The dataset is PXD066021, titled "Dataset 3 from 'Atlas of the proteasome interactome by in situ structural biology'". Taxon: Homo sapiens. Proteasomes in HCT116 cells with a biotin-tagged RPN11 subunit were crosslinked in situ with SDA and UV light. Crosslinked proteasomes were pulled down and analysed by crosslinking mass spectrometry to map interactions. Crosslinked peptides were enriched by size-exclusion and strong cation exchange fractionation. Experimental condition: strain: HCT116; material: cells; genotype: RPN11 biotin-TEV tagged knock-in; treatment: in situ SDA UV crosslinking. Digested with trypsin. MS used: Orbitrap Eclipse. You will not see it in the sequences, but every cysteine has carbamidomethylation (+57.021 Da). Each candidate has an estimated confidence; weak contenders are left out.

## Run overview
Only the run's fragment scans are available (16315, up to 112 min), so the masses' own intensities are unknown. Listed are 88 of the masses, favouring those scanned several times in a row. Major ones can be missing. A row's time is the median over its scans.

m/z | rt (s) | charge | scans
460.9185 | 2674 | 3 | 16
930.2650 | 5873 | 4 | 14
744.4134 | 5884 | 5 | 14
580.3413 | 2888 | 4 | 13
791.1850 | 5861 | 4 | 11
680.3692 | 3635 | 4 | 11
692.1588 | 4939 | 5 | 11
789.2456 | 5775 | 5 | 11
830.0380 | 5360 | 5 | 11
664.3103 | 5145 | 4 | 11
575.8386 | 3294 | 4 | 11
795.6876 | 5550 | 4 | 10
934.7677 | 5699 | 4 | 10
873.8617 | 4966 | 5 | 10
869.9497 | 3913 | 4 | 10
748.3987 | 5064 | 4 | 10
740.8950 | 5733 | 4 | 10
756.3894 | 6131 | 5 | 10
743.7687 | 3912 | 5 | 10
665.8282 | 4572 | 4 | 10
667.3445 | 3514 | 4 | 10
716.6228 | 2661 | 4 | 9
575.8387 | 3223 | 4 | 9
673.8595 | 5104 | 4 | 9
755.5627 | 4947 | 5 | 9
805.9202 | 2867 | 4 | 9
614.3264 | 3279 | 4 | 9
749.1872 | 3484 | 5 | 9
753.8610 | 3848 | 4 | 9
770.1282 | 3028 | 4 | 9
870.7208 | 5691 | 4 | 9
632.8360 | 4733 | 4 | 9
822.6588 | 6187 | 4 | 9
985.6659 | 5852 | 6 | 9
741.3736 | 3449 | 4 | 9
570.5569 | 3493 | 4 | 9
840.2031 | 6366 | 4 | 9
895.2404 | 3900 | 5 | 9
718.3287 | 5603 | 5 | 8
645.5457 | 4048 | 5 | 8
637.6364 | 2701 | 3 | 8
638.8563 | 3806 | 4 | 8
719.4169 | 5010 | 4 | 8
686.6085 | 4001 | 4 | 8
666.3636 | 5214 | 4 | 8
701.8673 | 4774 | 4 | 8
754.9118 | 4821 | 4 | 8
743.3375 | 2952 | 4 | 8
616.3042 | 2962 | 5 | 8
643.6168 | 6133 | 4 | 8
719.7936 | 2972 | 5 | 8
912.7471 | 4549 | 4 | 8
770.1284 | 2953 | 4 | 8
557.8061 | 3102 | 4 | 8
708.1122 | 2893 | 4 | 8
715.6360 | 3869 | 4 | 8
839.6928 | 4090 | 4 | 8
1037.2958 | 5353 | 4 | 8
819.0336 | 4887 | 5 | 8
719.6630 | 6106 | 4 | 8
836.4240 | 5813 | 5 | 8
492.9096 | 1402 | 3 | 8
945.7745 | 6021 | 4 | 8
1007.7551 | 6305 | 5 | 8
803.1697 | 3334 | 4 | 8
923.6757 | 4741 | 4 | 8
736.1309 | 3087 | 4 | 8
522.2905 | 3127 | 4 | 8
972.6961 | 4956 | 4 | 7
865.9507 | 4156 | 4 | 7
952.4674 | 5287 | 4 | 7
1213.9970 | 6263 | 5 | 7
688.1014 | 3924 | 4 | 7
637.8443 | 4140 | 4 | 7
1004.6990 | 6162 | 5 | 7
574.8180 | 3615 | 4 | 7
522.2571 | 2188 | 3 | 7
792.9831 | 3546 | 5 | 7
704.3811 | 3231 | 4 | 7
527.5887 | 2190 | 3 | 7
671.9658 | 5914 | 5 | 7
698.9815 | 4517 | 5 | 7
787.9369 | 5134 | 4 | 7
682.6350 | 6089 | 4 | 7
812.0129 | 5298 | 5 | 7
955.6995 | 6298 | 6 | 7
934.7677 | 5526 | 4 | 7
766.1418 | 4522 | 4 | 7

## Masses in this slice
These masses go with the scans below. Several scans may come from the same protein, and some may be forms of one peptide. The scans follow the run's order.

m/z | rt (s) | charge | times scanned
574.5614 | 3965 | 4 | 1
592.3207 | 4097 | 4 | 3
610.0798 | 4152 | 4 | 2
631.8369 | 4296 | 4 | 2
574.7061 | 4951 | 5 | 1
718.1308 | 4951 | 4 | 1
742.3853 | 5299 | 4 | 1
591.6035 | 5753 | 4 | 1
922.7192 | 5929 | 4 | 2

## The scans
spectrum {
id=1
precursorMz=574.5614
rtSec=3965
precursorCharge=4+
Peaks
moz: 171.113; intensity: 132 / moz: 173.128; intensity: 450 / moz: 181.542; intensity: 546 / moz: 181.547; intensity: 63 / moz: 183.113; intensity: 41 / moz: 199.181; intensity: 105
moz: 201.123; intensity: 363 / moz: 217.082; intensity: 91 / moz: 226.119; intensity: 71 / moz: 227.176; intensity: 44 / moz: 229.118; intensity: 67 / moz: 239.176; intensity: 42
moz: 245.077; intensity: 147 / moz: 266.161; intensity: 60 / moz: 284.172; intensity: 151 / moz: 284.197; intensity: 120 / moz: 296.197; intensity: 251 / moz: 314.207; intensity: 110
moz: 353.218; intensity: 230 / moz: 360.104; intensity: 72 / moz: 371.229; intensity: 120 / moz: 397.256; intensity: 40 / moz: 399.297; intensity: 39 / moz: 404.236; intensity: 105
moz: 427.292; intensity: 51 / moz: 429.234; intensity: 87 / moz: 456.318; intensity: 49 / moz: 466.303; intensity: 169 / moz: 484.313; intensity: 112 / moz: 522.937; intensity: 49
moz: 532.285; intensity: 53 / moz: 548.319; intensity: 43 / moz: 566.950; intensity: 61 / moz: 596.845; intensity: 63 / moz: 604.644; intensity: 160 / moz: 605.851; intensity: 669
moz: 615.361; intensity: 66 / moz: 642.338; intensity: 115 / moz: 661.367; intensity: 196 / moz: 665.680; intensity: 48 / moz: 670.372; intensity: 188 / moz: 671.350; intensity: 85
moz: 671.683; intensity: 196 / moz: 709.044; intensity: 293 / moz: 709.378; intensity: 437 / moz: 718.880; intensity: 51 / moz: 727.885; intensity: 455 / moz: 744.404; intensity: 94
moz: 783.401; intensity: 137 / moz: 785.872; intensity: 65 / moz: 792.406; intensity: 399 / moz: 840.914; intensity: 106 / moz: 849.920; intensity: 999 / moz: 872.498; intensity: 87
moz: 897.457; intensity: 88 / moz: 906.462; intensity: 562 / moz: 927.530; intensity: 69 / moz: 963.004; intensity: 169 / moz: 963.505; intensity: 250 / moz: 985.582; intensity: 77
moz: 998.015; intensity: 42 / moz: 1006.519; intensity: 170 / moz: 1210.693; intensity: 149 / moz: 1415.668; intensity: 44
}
Fragment matches:
- y2, 284.172
- y3, 397.256
- y5, 615.361
- y6, 744.404
- y7, 872.498
- y8, 985.582
- y10, 1210.693
- y10^2, 605.851
- y10^3, 404.236
- y11^2, 670.372
- y12^2, 727.885
- y13^2, 792.406
- y14^2, 849.920
- y14^3, 566.950
- y15^2, 906.462
- y15^3, 604.644
- y16^2, 963.004
- y16^3, 642.338
- y17^3, 671.350
- y18^3, 709.044
- b2, 171.113
- b3, 284.197
- b4, 371.229
- b5, 484.313
- y2-18, 266.161
- y9-18^2, 548.319
- y10-18^2, 596.845
- y11-18^2, 661.367
- y12-18^2, 718.880
- y13-18^2, 783.401
- y14-18^2, 840.914
- y15-18^2, 897.457
- b4-18, 353.218
- b5-18, 466.303
- b18-17^2, 998.015
- a5, 456.318
- internal IS-28, 173.128
- internal IS-18, 183.113
- internal II-28, 199.181
- internal IS, 201.123
- internal DE-28, 217.082
- internal PQ, 226.119
- internal II, 227.176
- internal LD, 229.118
- internal DE, 245.077
- internal IIS-18, 296.197
- internal IIS, 314.207
- internal DED, 360.104
- internal IISL, 427.292
- internal SLLD, 429.234
- y17^3 M+1, 671.683
- y18^3 M+1, 709.378
- y16^2 M+1, 963.505
Best hit: GIISLLDEDEPQLKEFALHK
Assignment confidence: confident
Not ruled out: -

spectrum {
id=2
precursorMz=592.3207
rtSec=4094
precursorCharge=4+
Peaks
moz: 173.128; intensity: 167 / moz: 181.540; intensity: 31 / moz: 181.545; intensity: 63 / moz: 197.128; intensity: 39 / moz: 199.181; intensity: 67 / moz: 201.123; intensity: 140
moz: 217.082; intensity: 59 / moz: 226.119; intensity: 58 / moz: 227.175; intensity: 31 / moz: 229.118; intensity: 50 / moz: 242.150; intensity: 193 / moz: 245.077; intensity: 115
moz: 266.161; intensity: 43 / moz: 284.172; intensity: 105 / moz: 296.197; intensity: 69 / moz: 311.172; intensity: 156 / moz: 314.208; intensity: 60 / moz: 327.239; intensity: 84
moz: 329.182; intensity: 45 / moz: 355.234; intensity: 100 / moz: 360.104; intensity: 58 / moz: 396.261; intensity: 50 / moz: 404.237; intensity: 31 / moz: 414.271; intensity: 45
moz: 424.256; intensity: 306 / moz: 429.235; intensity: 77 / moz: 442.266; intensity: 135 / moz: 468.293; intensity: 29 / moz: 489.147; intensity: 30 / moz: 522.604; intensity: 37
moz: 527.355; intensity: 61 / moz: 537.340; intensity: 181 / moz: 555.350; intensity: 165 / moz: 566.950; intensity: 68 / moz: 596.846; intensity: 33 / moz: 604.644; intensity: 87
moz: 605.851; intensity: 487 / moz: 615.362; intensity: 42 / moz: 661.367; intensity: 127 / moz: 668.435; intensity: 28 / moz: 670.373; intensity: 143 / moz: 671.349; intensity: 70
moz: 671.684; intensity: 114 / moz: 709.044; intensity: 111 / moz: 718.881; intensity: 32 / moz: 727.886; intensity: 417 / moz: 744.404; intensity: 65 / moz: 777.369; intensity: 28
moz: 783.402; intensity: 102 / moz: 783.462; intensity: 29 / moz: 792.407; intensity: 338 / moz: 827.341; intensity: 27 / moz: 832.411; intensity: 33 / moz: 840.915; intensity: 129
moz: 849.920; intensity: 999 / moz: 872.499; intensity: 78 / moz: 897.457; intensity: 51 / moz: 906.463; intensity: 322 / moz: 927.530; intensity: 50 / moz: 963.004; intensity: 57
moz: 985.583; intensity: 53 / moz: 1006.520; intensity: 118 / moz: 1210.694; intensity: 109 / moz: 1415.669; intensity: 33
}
Relative to scan 1, this peptide measures about 71.04 Da heavier. The peaks in common include scan 1's y13^2, y14^2, y14^3, y15^2, y15^3, y16^2, y17^3 and y18^3. Moved by the same mass: scan 1's b2 to 242.150 (b3 here), b3 to 355.234 (b4 here), b4 to 442.266 (b5 here), b5 to 555.350 (b6 here), y3 to 468.293 (y4 here).
Fragment matches:
- y2, 284.172
- y4, 468.293
- y5, 615.362
- y6, 744.404
- y7, 872.499
- y8, 985.583
- y10, 1210.694
- y10^2, 605.851
- y10^3, 404.237
- y11^2, 670.373
- y12^2, 727.886
- y13^2, 792.407
- y14^2, 849.920
- y14^3, 566.950
- y15^2, 906.463
- y15^3, 604.644
- y16^2, 963.004
- y17^2, 1006.520
- y17^3, 671.349
- y18^3, 709.044
- b3, 242.150
- b4, 355.234
- b5, 442.266
- b6, 555.350
- b7, 668.435
- b8, 783.462
- y2-18, 266.161
- y10-18^2, 596.846
- y11-18^2, 661.367
- y12-18^2, 718.881
- y13-18^2, 783.402
- y14-18^2, 840.915
- y15-18^2, 897.457
- b5-18, 424.256
- b6-18, 537.340
- a4, 327.239
- a5, 414.271
- a6, 527.355
- internal IS-28, 173.128
- internal II-28, 199.181
- internal IS, 201.123
- internal DE-28, 217.082
- internal PQ, 226.119
- internal II, 227.175
- internal LD, 229.118
- internal DE, 245.077
- internal IIS-18, 296.197
- internal IIS, 314.208
- internal DED, 360.104
- internal SLLD, 429.235
- internal DEDE, 489.147
- y17^3 M+1, 671.684
Best hit: AGIISLLDEDEPQLKEFALHK
Assignment confidence: confident
Not ruled out: -

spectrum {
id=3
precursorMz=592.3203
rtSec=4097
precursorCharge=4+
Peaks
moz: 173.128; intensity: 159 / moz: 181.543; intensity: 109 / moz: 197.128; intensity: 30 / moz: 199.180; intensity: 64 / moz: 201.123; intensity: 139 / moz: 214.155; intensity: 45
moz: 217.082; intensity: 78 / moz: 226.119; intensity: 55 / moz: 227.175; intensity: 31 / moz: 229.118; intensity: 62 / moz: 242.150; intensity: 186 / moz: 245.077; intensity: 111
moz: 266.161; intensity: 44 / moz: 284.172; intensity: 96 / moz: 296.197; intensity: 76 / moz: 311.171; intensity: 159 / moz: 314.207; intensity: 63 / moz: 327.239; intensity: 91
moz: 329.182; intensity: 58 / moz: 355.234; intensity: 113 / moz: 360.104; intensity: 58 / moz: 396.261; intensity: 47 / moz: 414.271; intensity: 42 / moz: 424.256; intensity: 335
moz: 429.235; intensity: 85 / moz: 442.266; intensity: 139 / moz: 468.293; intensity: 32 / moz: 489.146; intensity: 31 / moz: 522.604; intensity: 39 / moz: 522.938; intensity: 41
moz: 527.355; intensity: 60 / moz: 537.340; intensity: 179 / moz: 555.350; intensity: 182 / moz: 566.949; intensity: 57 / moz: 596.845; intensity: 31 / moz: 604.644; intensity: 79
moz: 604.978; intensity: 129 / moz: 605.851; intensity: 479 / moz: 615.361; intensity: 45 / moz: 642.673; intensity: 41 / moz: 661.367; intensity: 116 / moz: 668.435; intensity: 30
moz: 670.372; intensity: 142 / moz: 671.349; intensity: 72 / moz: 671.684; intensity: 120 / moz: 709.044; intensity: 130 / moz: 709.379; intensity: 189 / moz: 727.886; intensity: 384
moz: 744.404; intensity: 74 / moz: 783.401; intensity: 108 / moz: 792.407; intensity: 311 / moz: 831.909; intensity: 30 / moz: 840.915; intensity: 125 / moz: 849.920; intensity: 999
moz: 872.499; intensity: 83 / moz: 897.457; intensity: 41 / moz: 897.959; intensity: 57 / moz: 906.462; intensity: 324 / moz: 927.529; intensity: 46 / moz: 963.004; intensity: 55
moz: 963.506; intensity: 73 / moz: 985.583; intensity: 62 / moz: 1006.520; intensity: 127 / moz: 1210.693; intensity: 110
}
Same precursor as scan 2 and at about the same time. Recurring here: that scan's y14^2, y14^3, y15^2, y15^3, y16^2, y17^2, y17^3 and y18^3.
Fragment matches:
- y2, 284.172
- y4, 468.293
- y5, 615.361
- y6, 744.404
- y7, 872.499
- y8, 985.583
- y10, 1210.693
- y10^2, 605.851
- y11^2, 670.372
- y12^2, 727.886
- y13^2, 792.407
- y14^2, 849.920
- y14^3, 566.949
- y15^2, 906.462
- y15^3, 604.644
- y16^2, 963.004
- y17^2, 1006.520
- y17^3, 671.349
- y18^3, 709.044
- b3, 242.150
- b4, 355.234
- b5, 442.266
- b6, 555.350
- b7, 668.435
- y2-18, 266.161
- y10-18^2, 596.845
- y11-18^2, 661.367
- y13-18^2, 783.401
- y14-18^2, 840.915
- y15-18^2, 897.457
- b5-18, 424.256
- b6-18, 537.340
- a3, 214.155
- a4, 327.239
- a5, 414.271
- a6, 527.355
- internal IS-28, 173.128
- internal II-28, 199.180
- internal IS, 201.123
- internal DE-28, 217.082
- internal PQ, 226.119
- internal II, 227.175
- internal LD, 229.118
- internal DE, 245.077
- internal IIS-18, 296.197
- internal IIS, 314.207
- internal DED, 360.104
- internal SLLD, 429.235
- internal DEDE, 489.146
- y15^3 M+1, 604.978
- y17^3 M+1, 671.684
- y18^3 M+1, 709.379
- y15-18^2 M+1, 897.959
- y16^2 M+1, 963.506
Best hit: AGIISLLDEDEPQLKEFALHK
Assignment confidence: confident
Not ruled out: -

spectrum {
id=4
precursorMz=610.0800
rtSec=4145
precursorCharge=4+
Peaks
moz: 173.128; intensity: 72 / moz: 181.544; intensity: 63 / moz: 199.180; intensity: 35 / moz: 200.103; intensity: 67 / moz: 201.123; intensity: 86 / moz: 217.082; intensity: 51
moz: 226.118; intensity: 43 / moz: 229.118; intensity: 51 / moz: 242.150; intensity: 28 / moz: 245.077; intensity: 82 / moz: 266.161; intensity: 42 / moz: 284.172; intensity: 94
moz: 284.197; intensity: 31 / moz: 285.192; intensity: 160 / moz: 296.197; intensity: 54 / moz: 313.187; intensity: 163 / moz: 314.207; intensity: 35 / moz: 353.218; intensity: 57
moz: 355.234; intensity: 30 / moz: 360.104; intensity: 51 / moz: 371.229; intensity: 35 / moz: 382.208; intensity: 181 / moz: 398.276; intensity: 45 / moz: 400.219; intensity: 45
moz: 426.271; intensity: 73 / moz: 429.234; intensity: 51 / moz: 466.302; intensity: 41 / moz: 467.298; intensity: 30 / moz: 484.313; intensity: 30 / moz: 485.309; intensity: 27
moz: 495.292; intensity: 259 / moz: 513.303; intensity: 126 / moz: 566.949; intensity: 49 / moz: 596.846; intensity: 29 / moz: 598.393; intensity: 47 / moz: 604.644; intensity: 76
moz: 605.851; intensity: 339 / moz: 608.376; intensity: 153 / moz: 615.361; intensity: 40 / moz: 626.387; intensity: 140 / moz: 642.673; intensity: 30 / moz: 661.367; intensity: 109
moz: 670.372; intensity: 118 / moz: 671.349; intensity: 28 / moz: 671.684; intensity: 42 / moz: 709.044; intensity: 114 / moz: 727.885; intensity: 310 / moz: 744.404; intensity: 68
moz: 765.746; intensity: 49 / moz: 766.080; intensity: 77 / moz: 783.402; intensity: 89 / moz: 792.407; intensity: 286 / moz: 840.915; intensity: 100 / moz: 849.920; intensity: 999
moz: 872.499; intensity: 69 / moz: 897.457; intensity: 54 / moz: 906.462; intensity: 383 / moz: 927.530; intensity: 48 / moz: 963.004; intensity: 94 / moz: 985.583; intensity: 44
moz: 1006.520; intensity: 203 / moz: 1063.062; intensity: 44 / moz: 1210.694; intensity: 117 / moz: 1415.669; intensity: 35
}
Against scan 2, the neutral mass is about 71.04 Da heavier. Shared peaks include scan 2's y14^2, y14^3, y15^2, y15^3, y16^2, y17^2, y17^3 and y18^3. Shifted by that mass: that scan's b3 to 313.187 (b4 here), b4 to 426.271 (b5 here), b5 to 513.303 (b6 here), b6 to 626.387 (b7 here).
Fragment matches:
- y2, 284.172
- y5, 615.361
- y6, 744.404
- y7, 872.499
- y8, 985.583
- y10, 1210.694
- y10^2, 605.851
- y11^2, 670.372
- y12^2, 727.885
- y13^2, 792.407
- y14^2, 849.920
- y14^3, 566.949
- y15^2, 906.462
- y15^3, 604.644
- y16^2, 963.004
- y17^2, 1006.520
- y17^3, 671.349
- y18^2, 1063.062
- y18^3, 709.044
- y20^3, 765.746
- b3, 200.103
- b4, 313.187
- b5, 426.271
- b6, 513.303
- b7, 626.387
- y2-18, 266.161
- y10-18^2, 596.846
- y11-18^2, 661.367
- y13-18^2, 783.402
- y14-18^2, 840.915
- y15-18^2, 897.457
- b6-18, 495.292
- b7-18, 608.376
- a4, 285.192
- a5, 398.276
- a6, 485.309
- a7, 598.393
- internal IS-28, 173.128
- internal IS, 201.123
- internal DE-28, 217.082
- internal PQ, 226.118
- internal LD, 229.118
- internal QL, 242.150
- internal DE, 245.077
- internal GII, 284.197
- internal IIS-18, 296.197
- internal IIS, 314.207
- internal LKE-18, 353.218
- internal AGII, 355.234
- internal DED, 360.104
- internal LKE, 371.229
- internal SLLD, 429.234
- internal PQLK, 467.298
- y17^3 M+1, 671.684
- y20^3 M+1, 766.080
Best hit: AAGIISLLDEDEPQLKEFALHK
Assignment confidence: confident
Not ruled out: -

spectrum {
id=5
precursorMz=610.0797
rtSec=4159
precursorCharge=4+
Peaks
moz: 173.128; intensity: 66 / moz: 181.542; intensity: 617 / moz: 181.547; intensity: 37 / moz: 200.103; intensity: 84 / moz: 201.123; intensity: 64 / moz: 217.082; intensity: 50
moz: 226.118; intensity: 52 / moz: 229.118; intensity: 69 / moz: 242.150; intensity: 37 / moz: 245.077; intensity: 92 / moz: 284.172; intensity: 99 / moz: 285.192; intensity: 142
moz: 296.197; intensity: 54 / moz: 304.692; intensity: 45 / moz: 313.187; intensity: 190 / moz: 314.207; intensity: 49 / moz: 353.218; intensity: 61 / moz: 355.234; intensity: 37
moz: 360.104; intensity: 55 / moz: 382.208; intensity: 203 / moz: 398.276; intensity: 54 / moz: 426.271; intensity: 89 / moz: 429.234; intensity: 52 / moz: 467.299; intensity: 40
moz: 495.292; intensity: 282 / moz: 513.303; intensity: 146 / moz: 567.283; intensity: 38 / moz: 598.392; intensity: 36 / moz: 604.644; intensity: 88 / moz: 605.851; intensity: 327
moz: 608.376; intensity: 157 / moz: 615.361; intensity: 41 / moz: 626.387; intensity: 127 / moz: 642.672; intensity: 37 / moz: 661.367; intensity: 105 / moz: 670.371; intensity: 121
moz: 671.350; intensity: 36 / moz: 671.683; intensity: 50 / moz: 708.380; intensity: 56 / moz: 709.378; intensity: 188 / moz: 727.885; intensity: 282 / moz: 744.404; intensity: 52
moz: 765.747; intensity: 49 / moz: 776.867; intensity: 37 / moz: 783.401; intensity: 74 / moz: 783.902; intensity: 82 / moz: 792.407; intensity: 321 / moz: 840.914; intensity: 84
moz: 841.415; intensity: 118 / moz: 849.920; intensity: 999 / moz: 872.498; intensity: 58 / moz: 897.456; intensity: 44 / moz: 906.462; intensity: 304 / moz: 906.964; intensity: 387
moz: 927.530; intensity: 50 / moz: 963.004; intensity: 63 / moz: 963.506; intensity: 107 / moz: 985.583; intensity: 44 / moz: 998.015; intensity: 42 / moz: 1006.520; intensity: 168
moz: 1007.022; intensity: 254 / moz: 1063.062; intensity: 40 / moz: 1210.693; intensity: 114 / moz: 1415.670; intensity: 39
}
Same precursor as scan 4 and at about the same time. Shared peaks include scan 4's y14^2, y15^2, y15^3, y16^2, y17^2, y17^3, y18^2 and y20^3.
Fragment matches:
- y2, 284.172
- y5, 615.361
- y6, 744.404
- y7, 872.498
- y8, 985.583
- y10, 1210.693
- y10^2, 605.851
- y11^2, 670.371
- y12^2, 727.885
- y13^2, 792.407
- y14^2, 849.920
- y15^2, 906.462
- y15^3, 604.644
- y16^2, 963.004
- y17^2, 1006.520
- y17^3, 671.350
- y18^2, 1063.062
- y20^3, 765.747
- b3, 200.103
- b4, 313.187
- b5, 426.271
- b6, 513.303
- b7, 626.387
- y11-18^2, 661.367
- y13-18^2, 783.401
- y14-18^2, 840.914
- y14-17^2, 841.415
- y15-18^2, 897.456
- y17-17^2, 998.015
- b6-18, 495.292
- b7-18, 608.376
- a4, 285.192
- a5, 398.276
- a7, 598.392
- internal IS-28, 173.128
- internal IS, 201.123
- internal DE-28, 217.082
- internal PQ, 226.118
- internal LD, 229.118
- internal QL, 242.150
- internal DE, 245.077
- internal IIS-18, 296.197
- internal IIS, 314.207
- internal AGII, 355.234
- internal DED, 360.104
- internal SLLD, 429.234
- internal PQLK, 467.299
- y17^3 M+1, 671.683
- y13-18^2 M+1, 783.902
- y15^2 M+1, 906.964
- y16^2 M+1, 963.506
- y17^2 M+1, 1007.022
Best hit: AAGIISLLDEDEPQLKEFALHK
Assignment confidence: confident
Not ruled out: -

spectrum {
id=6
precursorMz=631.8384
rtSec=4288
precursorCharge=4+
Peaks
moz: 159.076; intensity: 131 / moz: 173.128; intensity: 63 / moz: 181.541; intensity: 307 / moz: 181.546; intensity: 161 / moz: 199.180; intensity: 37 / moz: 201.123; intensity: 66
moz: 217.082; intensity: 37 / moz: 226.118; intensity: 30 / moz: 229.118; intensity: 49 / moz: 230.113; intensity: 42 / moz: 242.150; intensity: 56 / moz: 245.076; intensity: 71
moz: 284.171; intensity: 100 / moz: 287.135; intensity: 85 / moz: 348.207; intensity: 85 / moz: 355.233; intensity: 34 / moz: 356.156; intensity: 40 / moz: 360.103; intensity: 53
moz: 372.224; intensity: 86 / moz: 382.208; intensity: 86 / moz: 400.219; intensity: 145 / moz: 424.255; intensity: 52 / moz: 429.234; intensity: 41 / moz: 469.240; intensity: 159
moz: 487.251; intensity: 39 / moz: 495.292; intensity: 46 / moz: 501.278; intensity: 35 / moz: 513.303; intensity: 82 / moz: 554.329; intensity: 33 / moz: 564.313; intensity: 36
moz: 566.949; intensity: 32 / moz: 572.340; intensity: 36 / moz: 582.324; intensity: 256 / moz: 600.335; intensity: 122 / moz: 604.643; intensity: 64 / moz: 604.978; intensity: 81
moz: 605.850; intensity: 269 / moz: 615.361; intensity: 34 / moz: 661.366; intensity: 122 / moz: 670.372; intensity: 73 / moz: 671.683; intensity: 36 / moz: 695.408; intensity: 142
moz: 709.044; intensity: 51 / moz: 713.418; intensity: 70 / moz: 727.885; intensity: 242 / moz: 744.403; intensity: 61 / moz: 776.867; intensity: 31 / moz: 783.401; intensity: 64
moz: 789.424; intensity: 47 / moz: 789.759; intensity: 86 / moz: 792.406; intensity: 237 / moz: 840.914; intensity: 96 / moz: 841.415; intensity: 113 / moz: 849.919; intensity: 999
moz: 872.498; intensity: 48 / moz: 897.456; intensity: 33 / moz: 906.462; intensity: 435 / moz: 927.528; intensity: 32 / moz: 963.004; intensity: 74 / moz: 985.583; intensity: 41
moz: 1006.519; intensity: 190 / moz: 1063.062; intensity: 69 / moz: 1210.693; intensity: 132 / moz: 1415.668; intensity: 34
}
Relative to scan 4, the neutral mass is about 87.03 Da heavier. Shared peaks include scan 4's y14^2, y14^3, y15^2, y15^3, y16^2, y17^2, y18^2 and y18^3. Moved by the same mass: scan 4's b3 to 287.135 (b4 here), b4 to 400.219 (b5 here), b5 to 513.303 (b6 here), b6 to 600.335 (b7 here), b7 to 713.418 (b8 here).
Fragment matches:
- y2, 284.171
- y5, 615.361
- y6, 744.403
- y7, 872.498
- y8, 985.583
- y10, 1210.693
- y10^2, 605.850
- y11^2, 670.372
- y12^2, 727.885
- y13^2, 792.406
- y14^2, 849.919
- y14^3, 566.949
- y15^2, 906.462
- y15^3, 604.643
- y16^2, 963.004
- y17^2, 1006.519
- y18^2, 1063.062
- y18^3, 709.044
- y21^3, 789.424
- b2, 159.076
- b3, 230.113
- b4, 287.135
- b5, 400.219
- b6, 513.303
- b7, 600.335
- b8, 713.418
- y11-18^2, 661.366
- y13-18^2, 783.401
- y14-18^2, 840.914
- y15-18^2, 897.456
- b5-18, 382.208
- b6-18, 495.292
- b7-18, 582.324
- b8-18, 695.408
- a5, 372.224
- a7, 572.340
- internal IS-28, 173.128
- internal IS, 201.123
- internal DE-28, 217.082
- internal PQ, 226.118
- internal LD, 229.118
- internal QL, 242.150
- internal DE, 245.076
- internal AGII, 355.233
- internal DED, 360.103
- internal SLLD, 429.234
- y15^3 M+1, 604.978
- y21^3 M+1, 789.759
- y14-18^2 M+1, 841.415
Best hit: SAAGIISLLDEDEPQLKEFALHK
Assignment confidence: confident
Not ruled out: -

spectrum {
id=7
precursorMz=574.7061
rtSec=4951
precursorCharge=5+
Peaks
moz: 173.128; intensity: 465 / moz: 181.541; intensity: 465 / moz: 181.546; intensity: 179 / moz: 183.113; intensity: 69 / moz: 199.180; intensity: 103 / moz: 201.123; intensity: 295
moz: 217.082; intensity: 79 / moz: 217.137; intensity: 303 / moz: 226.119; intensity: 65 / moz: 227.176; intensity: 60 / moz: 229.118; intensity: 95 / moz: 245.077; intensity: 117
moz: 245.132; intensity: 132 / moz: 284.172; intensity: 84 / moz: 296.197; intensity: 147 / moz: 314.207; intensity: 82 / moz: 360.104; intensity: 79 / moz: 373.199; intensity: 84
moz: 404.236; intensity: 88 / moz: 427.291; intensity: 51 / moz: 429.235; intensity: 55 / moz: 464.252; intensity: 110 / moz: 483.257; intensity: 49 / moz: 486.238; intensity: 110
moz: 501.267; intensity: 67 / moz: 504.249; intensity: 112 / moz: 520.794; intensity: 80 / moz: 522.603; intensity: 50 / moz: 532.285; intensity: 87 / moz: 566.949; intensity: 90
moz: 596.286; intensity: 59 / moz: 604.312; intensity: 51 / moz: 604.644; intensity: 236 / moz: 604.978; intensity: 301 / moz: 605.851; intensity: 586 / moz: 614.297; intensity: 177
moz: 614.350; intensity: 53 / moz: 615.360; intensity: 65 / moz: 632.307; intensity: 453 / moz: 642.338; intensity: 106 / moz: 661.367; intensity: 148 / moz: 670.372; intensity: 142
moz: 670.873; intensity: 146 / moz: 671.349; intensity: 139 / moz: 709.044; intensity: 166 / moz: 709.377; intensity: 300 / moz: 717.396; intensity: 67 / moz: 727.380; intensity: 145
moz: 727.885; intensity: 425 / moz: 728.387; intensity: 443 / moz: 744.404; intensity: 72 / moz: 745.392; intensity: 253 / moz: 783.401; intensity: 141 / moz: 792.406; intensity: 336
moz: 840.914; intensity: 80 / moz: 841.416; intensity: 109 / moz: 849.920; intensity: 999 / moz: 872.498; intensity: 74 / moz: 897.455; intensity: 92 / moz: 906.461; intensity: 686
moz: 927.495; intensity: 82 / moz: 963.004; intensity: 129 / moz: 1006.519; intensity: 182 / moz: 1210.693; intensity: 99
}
Relative to scan 6, the neutral mass is about 345.17 Da heavier. Shared peaks include scan 6's y13^2, y14^2, y14^3, y15^2, y15^3, y16^2, y17^2 and y18^3. Shifted by that mass: that scan's b2 to 504.249 (b5 here), b4 to 632.307 (b7 here), b5 to 745.392 (b8 here).
Fragment matches:
- y2, 284.172
- y5, 615.360
- y6, 744.404
- y7, 872.498
- y10, 1210.693
- y10^2, 605.851
- y10^3, 404.236
- y11^2, 670.372
- y12^2, 727.885
- y13^2, 792.406
- y14^2, 849.920
- y14^3, 566.949
- y15^2, 906.461
- y15^3, 604.644
- y16^2, 963.004
- y16^3, 642.338
- y17^2, 1006.519
- y17^3, 671.349
- y18^3, 709.044
- b2, 245.132
- b5, 504.249
- b7, 632.307
- b8, 745.392
- y11-18^2, 661.367
- y13-18^2, 783.401
- y14-18^2, 840.914
- y15-18^2, 897.455
- b5-18, 486.238
- b7-18, 614.297
- b8-18, 727.380
- b10-18, 927.495
- a2, 217.137
- a7, 604.312
- a8, 717.396
- internal IS-28, 173.128
- internal IS-18, 183.113
- internal II-28, 199.180
- internal IS, 201.123
- internal DE-28, 217.082
- internal PQ, 226.119
- internal II, 227.176
- internal LD, 229.118
- internal DE, 245.077
- internal IIS-18, 296.197
- internal IIS, 314.207
- internal DED, 360.104
- internal IISL, 427.291
- internal SLLD, 429.235
- y15^3 M+1, 604.978
- y11^2 M+1, 670.873
- y18^3 M+1, 709.377
- y12^2 M+1, 728.387
- y14-18^2 M+1, 841.416
Best hit: MITSAAGIISLLDEDEPQLKEFALHK
Assignment confidence: confident
Not ruled out: -

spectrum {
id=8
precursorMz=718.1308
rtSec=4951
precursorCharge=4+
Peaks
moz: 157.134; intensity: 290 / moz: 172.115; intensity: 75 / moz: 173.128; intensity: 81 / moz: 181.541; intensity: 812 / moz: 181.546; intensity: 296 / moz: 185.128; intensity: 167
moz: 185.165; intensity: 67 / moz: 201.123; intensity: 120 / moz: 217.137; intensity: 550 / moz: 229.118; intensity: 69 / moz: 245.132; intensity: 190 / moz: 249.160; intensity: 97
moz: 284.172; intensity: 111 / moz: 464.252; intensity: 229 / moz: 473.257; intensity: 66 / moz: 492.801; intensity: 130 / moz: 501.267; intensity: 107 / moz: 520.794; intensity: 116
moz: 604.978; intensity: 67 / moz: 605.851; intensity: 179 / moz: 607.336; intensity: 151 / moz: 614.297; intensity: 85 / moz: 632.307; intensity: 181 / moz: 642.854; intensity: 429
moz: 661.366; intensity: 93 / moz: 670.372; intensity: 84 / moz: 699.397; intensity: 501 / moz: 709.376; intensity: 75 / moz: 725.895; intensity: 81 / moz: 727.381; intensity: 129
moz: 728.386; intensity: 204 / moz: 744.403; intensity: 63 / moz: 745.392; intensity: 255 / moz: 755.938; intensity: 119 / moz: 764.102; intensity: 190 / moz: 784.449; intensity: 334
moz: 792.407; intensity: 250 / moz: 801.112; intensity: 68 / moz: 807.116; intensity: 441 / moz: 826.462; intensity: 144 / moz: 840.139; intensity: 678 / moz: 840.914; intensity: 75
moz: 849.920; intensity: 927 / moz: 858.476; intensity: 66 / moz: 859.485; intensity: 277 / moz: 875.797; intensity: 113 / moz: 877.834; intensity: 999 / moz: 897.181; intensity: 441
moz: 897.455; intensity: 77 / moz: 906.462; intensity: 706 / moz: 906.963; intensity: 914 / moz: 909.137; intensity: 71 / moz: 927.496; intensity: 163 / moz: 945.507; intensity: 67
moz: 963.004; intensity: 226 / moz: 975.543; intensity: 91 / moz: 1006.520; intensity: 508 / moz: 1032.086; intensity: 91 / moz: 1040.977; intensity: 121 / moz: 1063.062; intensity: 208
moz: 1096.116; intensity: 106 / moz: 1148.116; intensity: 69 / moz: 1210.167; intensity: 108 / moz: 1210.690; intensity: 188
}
The same neutral mass as scan 7, in a different charge state and at about the same time. The peaks in common include scan 7's y10, y10^2, y11^2, y13^2, y14^2, y15^2, y16^2 and y17^2.
Fragment matches:
- y2, 284.172
- y6, 744.403
- y10, 1210.690
- y10^2, 605.851
- y11^2, 670.372
- y13^2, 792.407
- y14^2, 849.920
- y15^2, 906.462
- y16^2, 963.004
- y17^2, 1006.520
- y18^2, 1063.062
- y20^2, 1148.116
- y24^3, 875.797
- b2, 245.132
- b7, 632.307
- b8, 745.392
- b9, 858.476
- b10, 945.507
- y11-18^2, 661.366
- y14-18^2, 840.914
- y15-18^2, 897.455
- b7-18, 614.297
- b8-18, 727.381
- b10-18, 927.496
- a2, 217.137
- y15^2 M+1, 906.963
Best hit: MITSAAGIISLLDEDEPQLKEFALHK
Assignment confidence: confident
Not ruled out: -

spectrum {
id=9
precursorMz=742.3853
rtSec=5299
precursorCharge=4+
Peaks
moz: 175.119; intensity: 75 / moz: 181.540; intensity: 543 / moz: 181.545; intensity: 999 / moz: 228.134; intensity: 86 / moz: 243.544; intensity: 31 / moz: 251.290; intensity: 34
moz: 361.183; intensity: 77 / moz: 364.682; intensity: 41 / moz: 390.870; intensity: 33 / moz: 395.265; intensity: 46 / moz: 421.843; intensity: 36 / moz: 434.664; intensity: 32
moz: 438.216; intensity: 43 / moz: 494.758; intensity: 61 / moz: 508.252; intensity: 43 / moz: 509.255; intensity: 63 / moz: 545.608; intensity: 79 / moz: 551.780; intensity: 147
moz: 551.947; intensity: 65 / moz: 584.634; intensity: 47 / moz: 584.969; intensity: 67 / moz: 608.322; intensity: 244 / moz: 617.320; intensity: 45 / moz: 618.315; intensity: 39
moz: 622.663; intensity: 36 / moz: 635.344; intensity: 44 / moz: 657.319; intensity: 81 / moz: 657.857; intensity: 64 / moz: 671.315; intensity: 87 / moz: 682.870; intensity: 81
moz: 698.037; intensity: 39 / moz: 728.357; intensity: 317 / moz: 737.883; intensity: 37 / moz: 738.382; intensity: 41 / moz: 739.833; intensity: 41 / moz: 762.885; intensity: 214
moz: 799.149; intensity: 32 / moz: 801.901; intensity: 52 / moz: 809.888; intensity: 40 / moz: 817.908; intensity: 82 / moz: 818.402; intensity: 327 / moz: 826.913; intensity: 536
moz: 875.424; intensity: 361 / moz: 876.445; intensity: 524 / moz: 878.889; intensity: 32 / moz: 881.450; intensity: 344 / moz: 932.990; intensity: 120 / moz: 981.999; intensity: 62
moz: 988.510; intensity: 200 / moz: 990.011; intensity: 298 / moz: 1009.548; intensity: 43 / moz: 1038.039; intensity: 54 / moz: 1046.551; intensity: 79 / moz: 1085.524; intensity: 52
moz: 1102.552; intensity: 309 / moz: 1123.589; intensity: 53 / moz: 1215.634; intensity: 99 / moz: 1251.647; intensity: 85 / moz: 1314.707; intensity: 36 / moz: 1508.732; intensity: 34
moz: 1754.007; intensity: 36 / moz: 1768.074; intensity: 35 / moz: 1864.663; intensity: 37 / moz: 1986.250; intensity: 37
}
Fragment matches:
- y1, 175.119
- y3, 361.183
- y4, 508.252
- y5, 671.315
- y7, 881.450
- y8, 1009.548
- y9, 1123.589
- y10, 1251.647
- y11^2, 682.870
- y12^2, 762.885
- y13^2, 826.913
- y14^2, 876.445
- y14^3, 584.634
- y15^2, 932.990
- y16^2, 990.011
- y17^2, 1046.551
- y17^3, 698.037
- b6, 657.319
- b7, 728.357
- b7^2, 364.682
- b8, 875.424
- b8^2, 438.216
- b9, 988.510
- b9^2, 494.758
- b10, 1102.552
- b10^2, 551.780
- b11, 1215.634
- b11^2, 608.322
- b12, 1314.707
- b12^2, 657.857
- b14^2, 801.901
- y10-18^2, 617.320
- y13-18^2, 817.908
- y13-17^2, 818.402
- y17-17^2, 1038.039
- b10-17, 1085.524
- precursor-18^4, 737.883
- internal LN, 228.134
- y14^3 M+1, 584.969
Best hit: KGDLENAFLNLVQCIQNKPLYFADR
Assignment confidence: confident
Not ruled out: -

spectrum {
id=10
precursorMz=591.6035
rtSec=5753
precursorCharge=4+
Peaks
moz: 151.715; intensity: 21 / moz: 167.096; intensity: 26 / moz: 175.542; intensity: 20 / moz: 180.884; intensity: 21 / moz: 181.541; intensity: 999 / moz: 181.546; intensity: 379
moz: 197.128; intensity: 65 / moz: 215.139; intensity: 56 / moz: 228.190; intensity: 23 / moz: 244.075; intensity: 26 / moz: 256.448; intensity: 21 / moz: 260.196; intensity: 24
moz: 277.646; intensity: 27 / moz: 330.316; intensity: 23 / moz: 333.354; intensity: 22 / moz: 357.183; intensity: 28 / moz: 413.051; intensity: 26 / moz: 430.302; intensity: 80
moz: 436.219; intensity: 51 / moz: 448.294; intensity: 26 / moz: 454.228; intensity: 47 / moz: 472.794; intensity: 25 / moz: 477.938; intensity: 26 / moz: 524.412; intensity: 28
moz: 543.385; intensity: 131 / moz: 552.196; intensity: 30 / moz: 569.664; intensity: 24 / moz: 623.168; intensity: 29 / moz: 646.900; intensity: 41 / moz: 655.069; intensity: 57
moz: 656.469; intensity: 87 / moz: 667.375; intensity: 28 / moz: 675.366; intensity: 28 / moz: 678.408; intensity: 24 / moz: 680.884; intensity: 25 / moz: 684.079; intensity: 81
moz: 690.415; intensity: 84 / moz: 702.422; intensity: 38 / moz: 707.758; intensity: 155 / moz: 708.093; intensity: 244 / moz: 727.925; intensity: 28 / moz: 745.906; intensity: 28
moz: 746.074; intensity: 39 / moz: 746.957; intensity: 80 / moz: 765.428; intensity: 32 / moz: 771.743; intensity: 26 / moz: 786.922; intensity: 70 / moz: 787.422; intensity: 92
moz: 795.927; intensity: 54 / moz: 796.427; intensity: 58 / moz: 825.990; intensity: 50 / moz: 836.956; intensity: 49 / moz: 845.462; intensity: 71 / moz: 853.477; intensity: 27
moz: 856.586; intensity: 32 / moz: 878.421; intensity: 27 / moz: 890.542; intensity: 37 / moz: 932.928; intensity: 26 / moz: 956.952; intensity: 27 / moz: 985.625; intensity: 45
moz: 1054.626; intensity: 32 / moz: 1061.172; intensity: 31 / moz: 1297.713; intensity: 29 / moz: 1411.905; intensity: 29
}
Fragment matches:
- y2, 260.196
- y4, 430.302
- y5, 543.385
- y6, 656.469
- y8, 856.586
- y9, 985.625
- y12^2, 646.900
- y13^2, 690.415
- y14^2, 746.957
- y16^2, 825.990
- y19^3, 655.069
- y20^3, 684.079
- y21^3, 707.758
- b5-18, 454.228
- b9-18, 853.477
- b14-18^2, 680.884
- b16-18^2, 795.927
- b17-18^2, 845.462
- a2, 215.139
- y21^3 M+1, 708.093
- b16-18^2 M+1, 796.427
Best hit: ELASALKSALSGHLETVILGLLK
Assignment confidence: confident
Not ruled out: -

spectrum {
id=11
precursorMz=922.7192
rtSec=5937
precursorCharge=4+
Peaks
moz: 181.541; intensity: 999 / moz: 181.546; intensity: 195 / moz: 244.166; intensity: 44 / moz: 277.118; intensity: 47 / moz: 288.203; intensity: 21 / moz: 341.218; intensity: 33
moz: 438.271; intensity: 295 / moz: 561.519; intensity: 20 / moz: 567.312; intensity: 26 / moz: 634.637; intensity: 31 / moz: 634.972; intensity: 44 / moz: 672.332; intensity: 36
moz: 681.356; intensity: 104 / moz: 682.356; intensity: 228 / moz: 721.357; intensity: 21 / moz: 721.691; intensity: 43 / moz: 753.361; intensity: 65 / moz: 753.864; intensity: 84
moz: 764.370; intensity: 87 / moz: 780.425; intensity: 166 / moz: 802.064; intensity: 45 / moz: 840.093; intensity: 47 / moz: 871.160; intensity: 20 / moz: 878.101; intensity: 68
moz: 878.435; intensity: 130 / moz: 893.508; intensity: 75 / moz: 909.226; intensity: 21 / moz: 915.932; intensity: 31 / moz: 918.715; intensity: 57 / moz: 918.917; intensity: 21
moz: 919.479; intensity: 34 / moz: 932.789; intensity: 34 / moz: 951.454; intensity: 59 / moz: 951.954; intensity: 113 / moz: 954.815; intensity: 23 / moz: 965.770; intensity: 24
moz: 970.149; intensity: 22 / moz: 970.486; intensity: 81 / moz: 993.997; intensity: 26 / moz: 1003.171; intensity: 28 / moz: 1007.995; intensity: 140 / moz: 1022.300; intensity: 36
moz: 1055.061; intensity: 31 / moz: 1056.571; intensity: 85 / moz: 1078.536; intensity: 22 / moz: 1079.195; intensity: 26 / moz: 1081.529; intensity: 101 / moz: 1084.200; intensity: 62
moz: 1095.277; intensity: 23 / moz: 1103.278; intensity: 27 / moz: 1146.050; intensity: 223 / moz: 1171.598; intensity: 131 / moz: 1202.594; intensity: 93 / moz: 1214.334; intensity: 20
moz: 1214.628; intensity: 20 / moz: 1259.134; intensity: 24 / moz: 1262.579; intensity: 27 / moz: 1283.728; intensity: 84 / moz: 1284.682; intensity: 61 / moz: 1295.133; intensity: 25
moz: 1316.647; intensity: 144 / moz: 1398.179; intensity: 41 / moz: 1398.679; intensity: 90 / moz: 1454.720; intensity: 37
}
Fragment matches:
- y2, 244.166
- y3, 341.218
- y4, 438.271
- y5, 567.312
- y6, 681.356
- y7, 780.425
- y8, 893.508
- y9, 1056.571
- y10, 1171.598
- y11, 1284.682
- b12, 1262.579
- b14^2, 753.361
- b17^2, 915.932
- b18^2, 951.454
- b18^3, 634.637
- b19^2, 1007.995
- b19^3, 672.332
- b20^2, 1081.529
- b20^3, 721.357
- b21^2, 1146.050
- b21^3, 764.370
- b22^2, 1202.594
- b22^3, 802.064
- b23^2, 1259.134
- b24^2, 1316.647
- b24^3, 878.101
- b25^2, 1398.179
- b26^2, 1454.720
- b26^3, 970.149
- b27^3, 1003.171
- b29^3, 1084.200
- internal FE, 277.118
- b18^3 M+1, 634.972
- b20^3 M+1, 721.691
- b14^2 M+1, 753.864
- b24^3 M+1, 878.435
- b18^2 M+1, 951.954
- b25^2 M+1, 1398.679
Best hit: TPGRPLSSYGMDSRPPMAIFELLDYIVNEPPPK
Assignment confidence: confident
Not ruled out: -

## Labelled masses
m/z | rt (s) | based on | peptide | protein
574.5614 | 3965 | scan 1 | GIISLLDEDEPQLKEFALHK | PSMD1
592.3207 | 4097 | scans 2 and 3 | AGIISLLDEDEPQLKEFALHK | PSMD1
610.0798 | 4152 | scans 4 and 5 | AAGIISLLDEDEPQLKEFALHK | PSMD1
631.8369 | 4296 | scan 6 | SAAGIISLLDEDEPQLKEFALHK | PSMD1
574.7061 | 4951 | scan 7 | MITSAAGIISLLDEDEPQLKEFALHK | PSMD1
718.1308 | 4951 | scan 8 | MITSAAGIISLLDEDEPQLKEFALHK | PSMD1
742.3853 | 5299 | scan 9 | KGDLENAFLNLVQCIQNKPLYFADR | ANXA2
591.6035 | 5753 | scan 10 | ELASALKSALSGHLETVILGLLK | ANXA2 (or a close relative)
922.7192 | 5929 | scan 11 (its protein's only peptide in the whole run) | TPGRPLSSYGMDSRPPMAIFELLDYIVNEPPPK | MAP2K1 (rests on one peptide)

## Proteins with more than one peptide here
- Scans 1, 2, 3, 4, 5, 6, 7 and 8: 5 peptides of 26S proteasome non-ATPase regulatory subunit 1 (PSMD1, Q99460). These scans cover residues 1-26 of its 953 residues.
- Scans 9 and 10: 2 peptides of Annexin A2 (ANXA2, P07355). These scans cover residues 82-104 and 249-273 of its 339 residues. 1 of the peptides could also come from a close relative.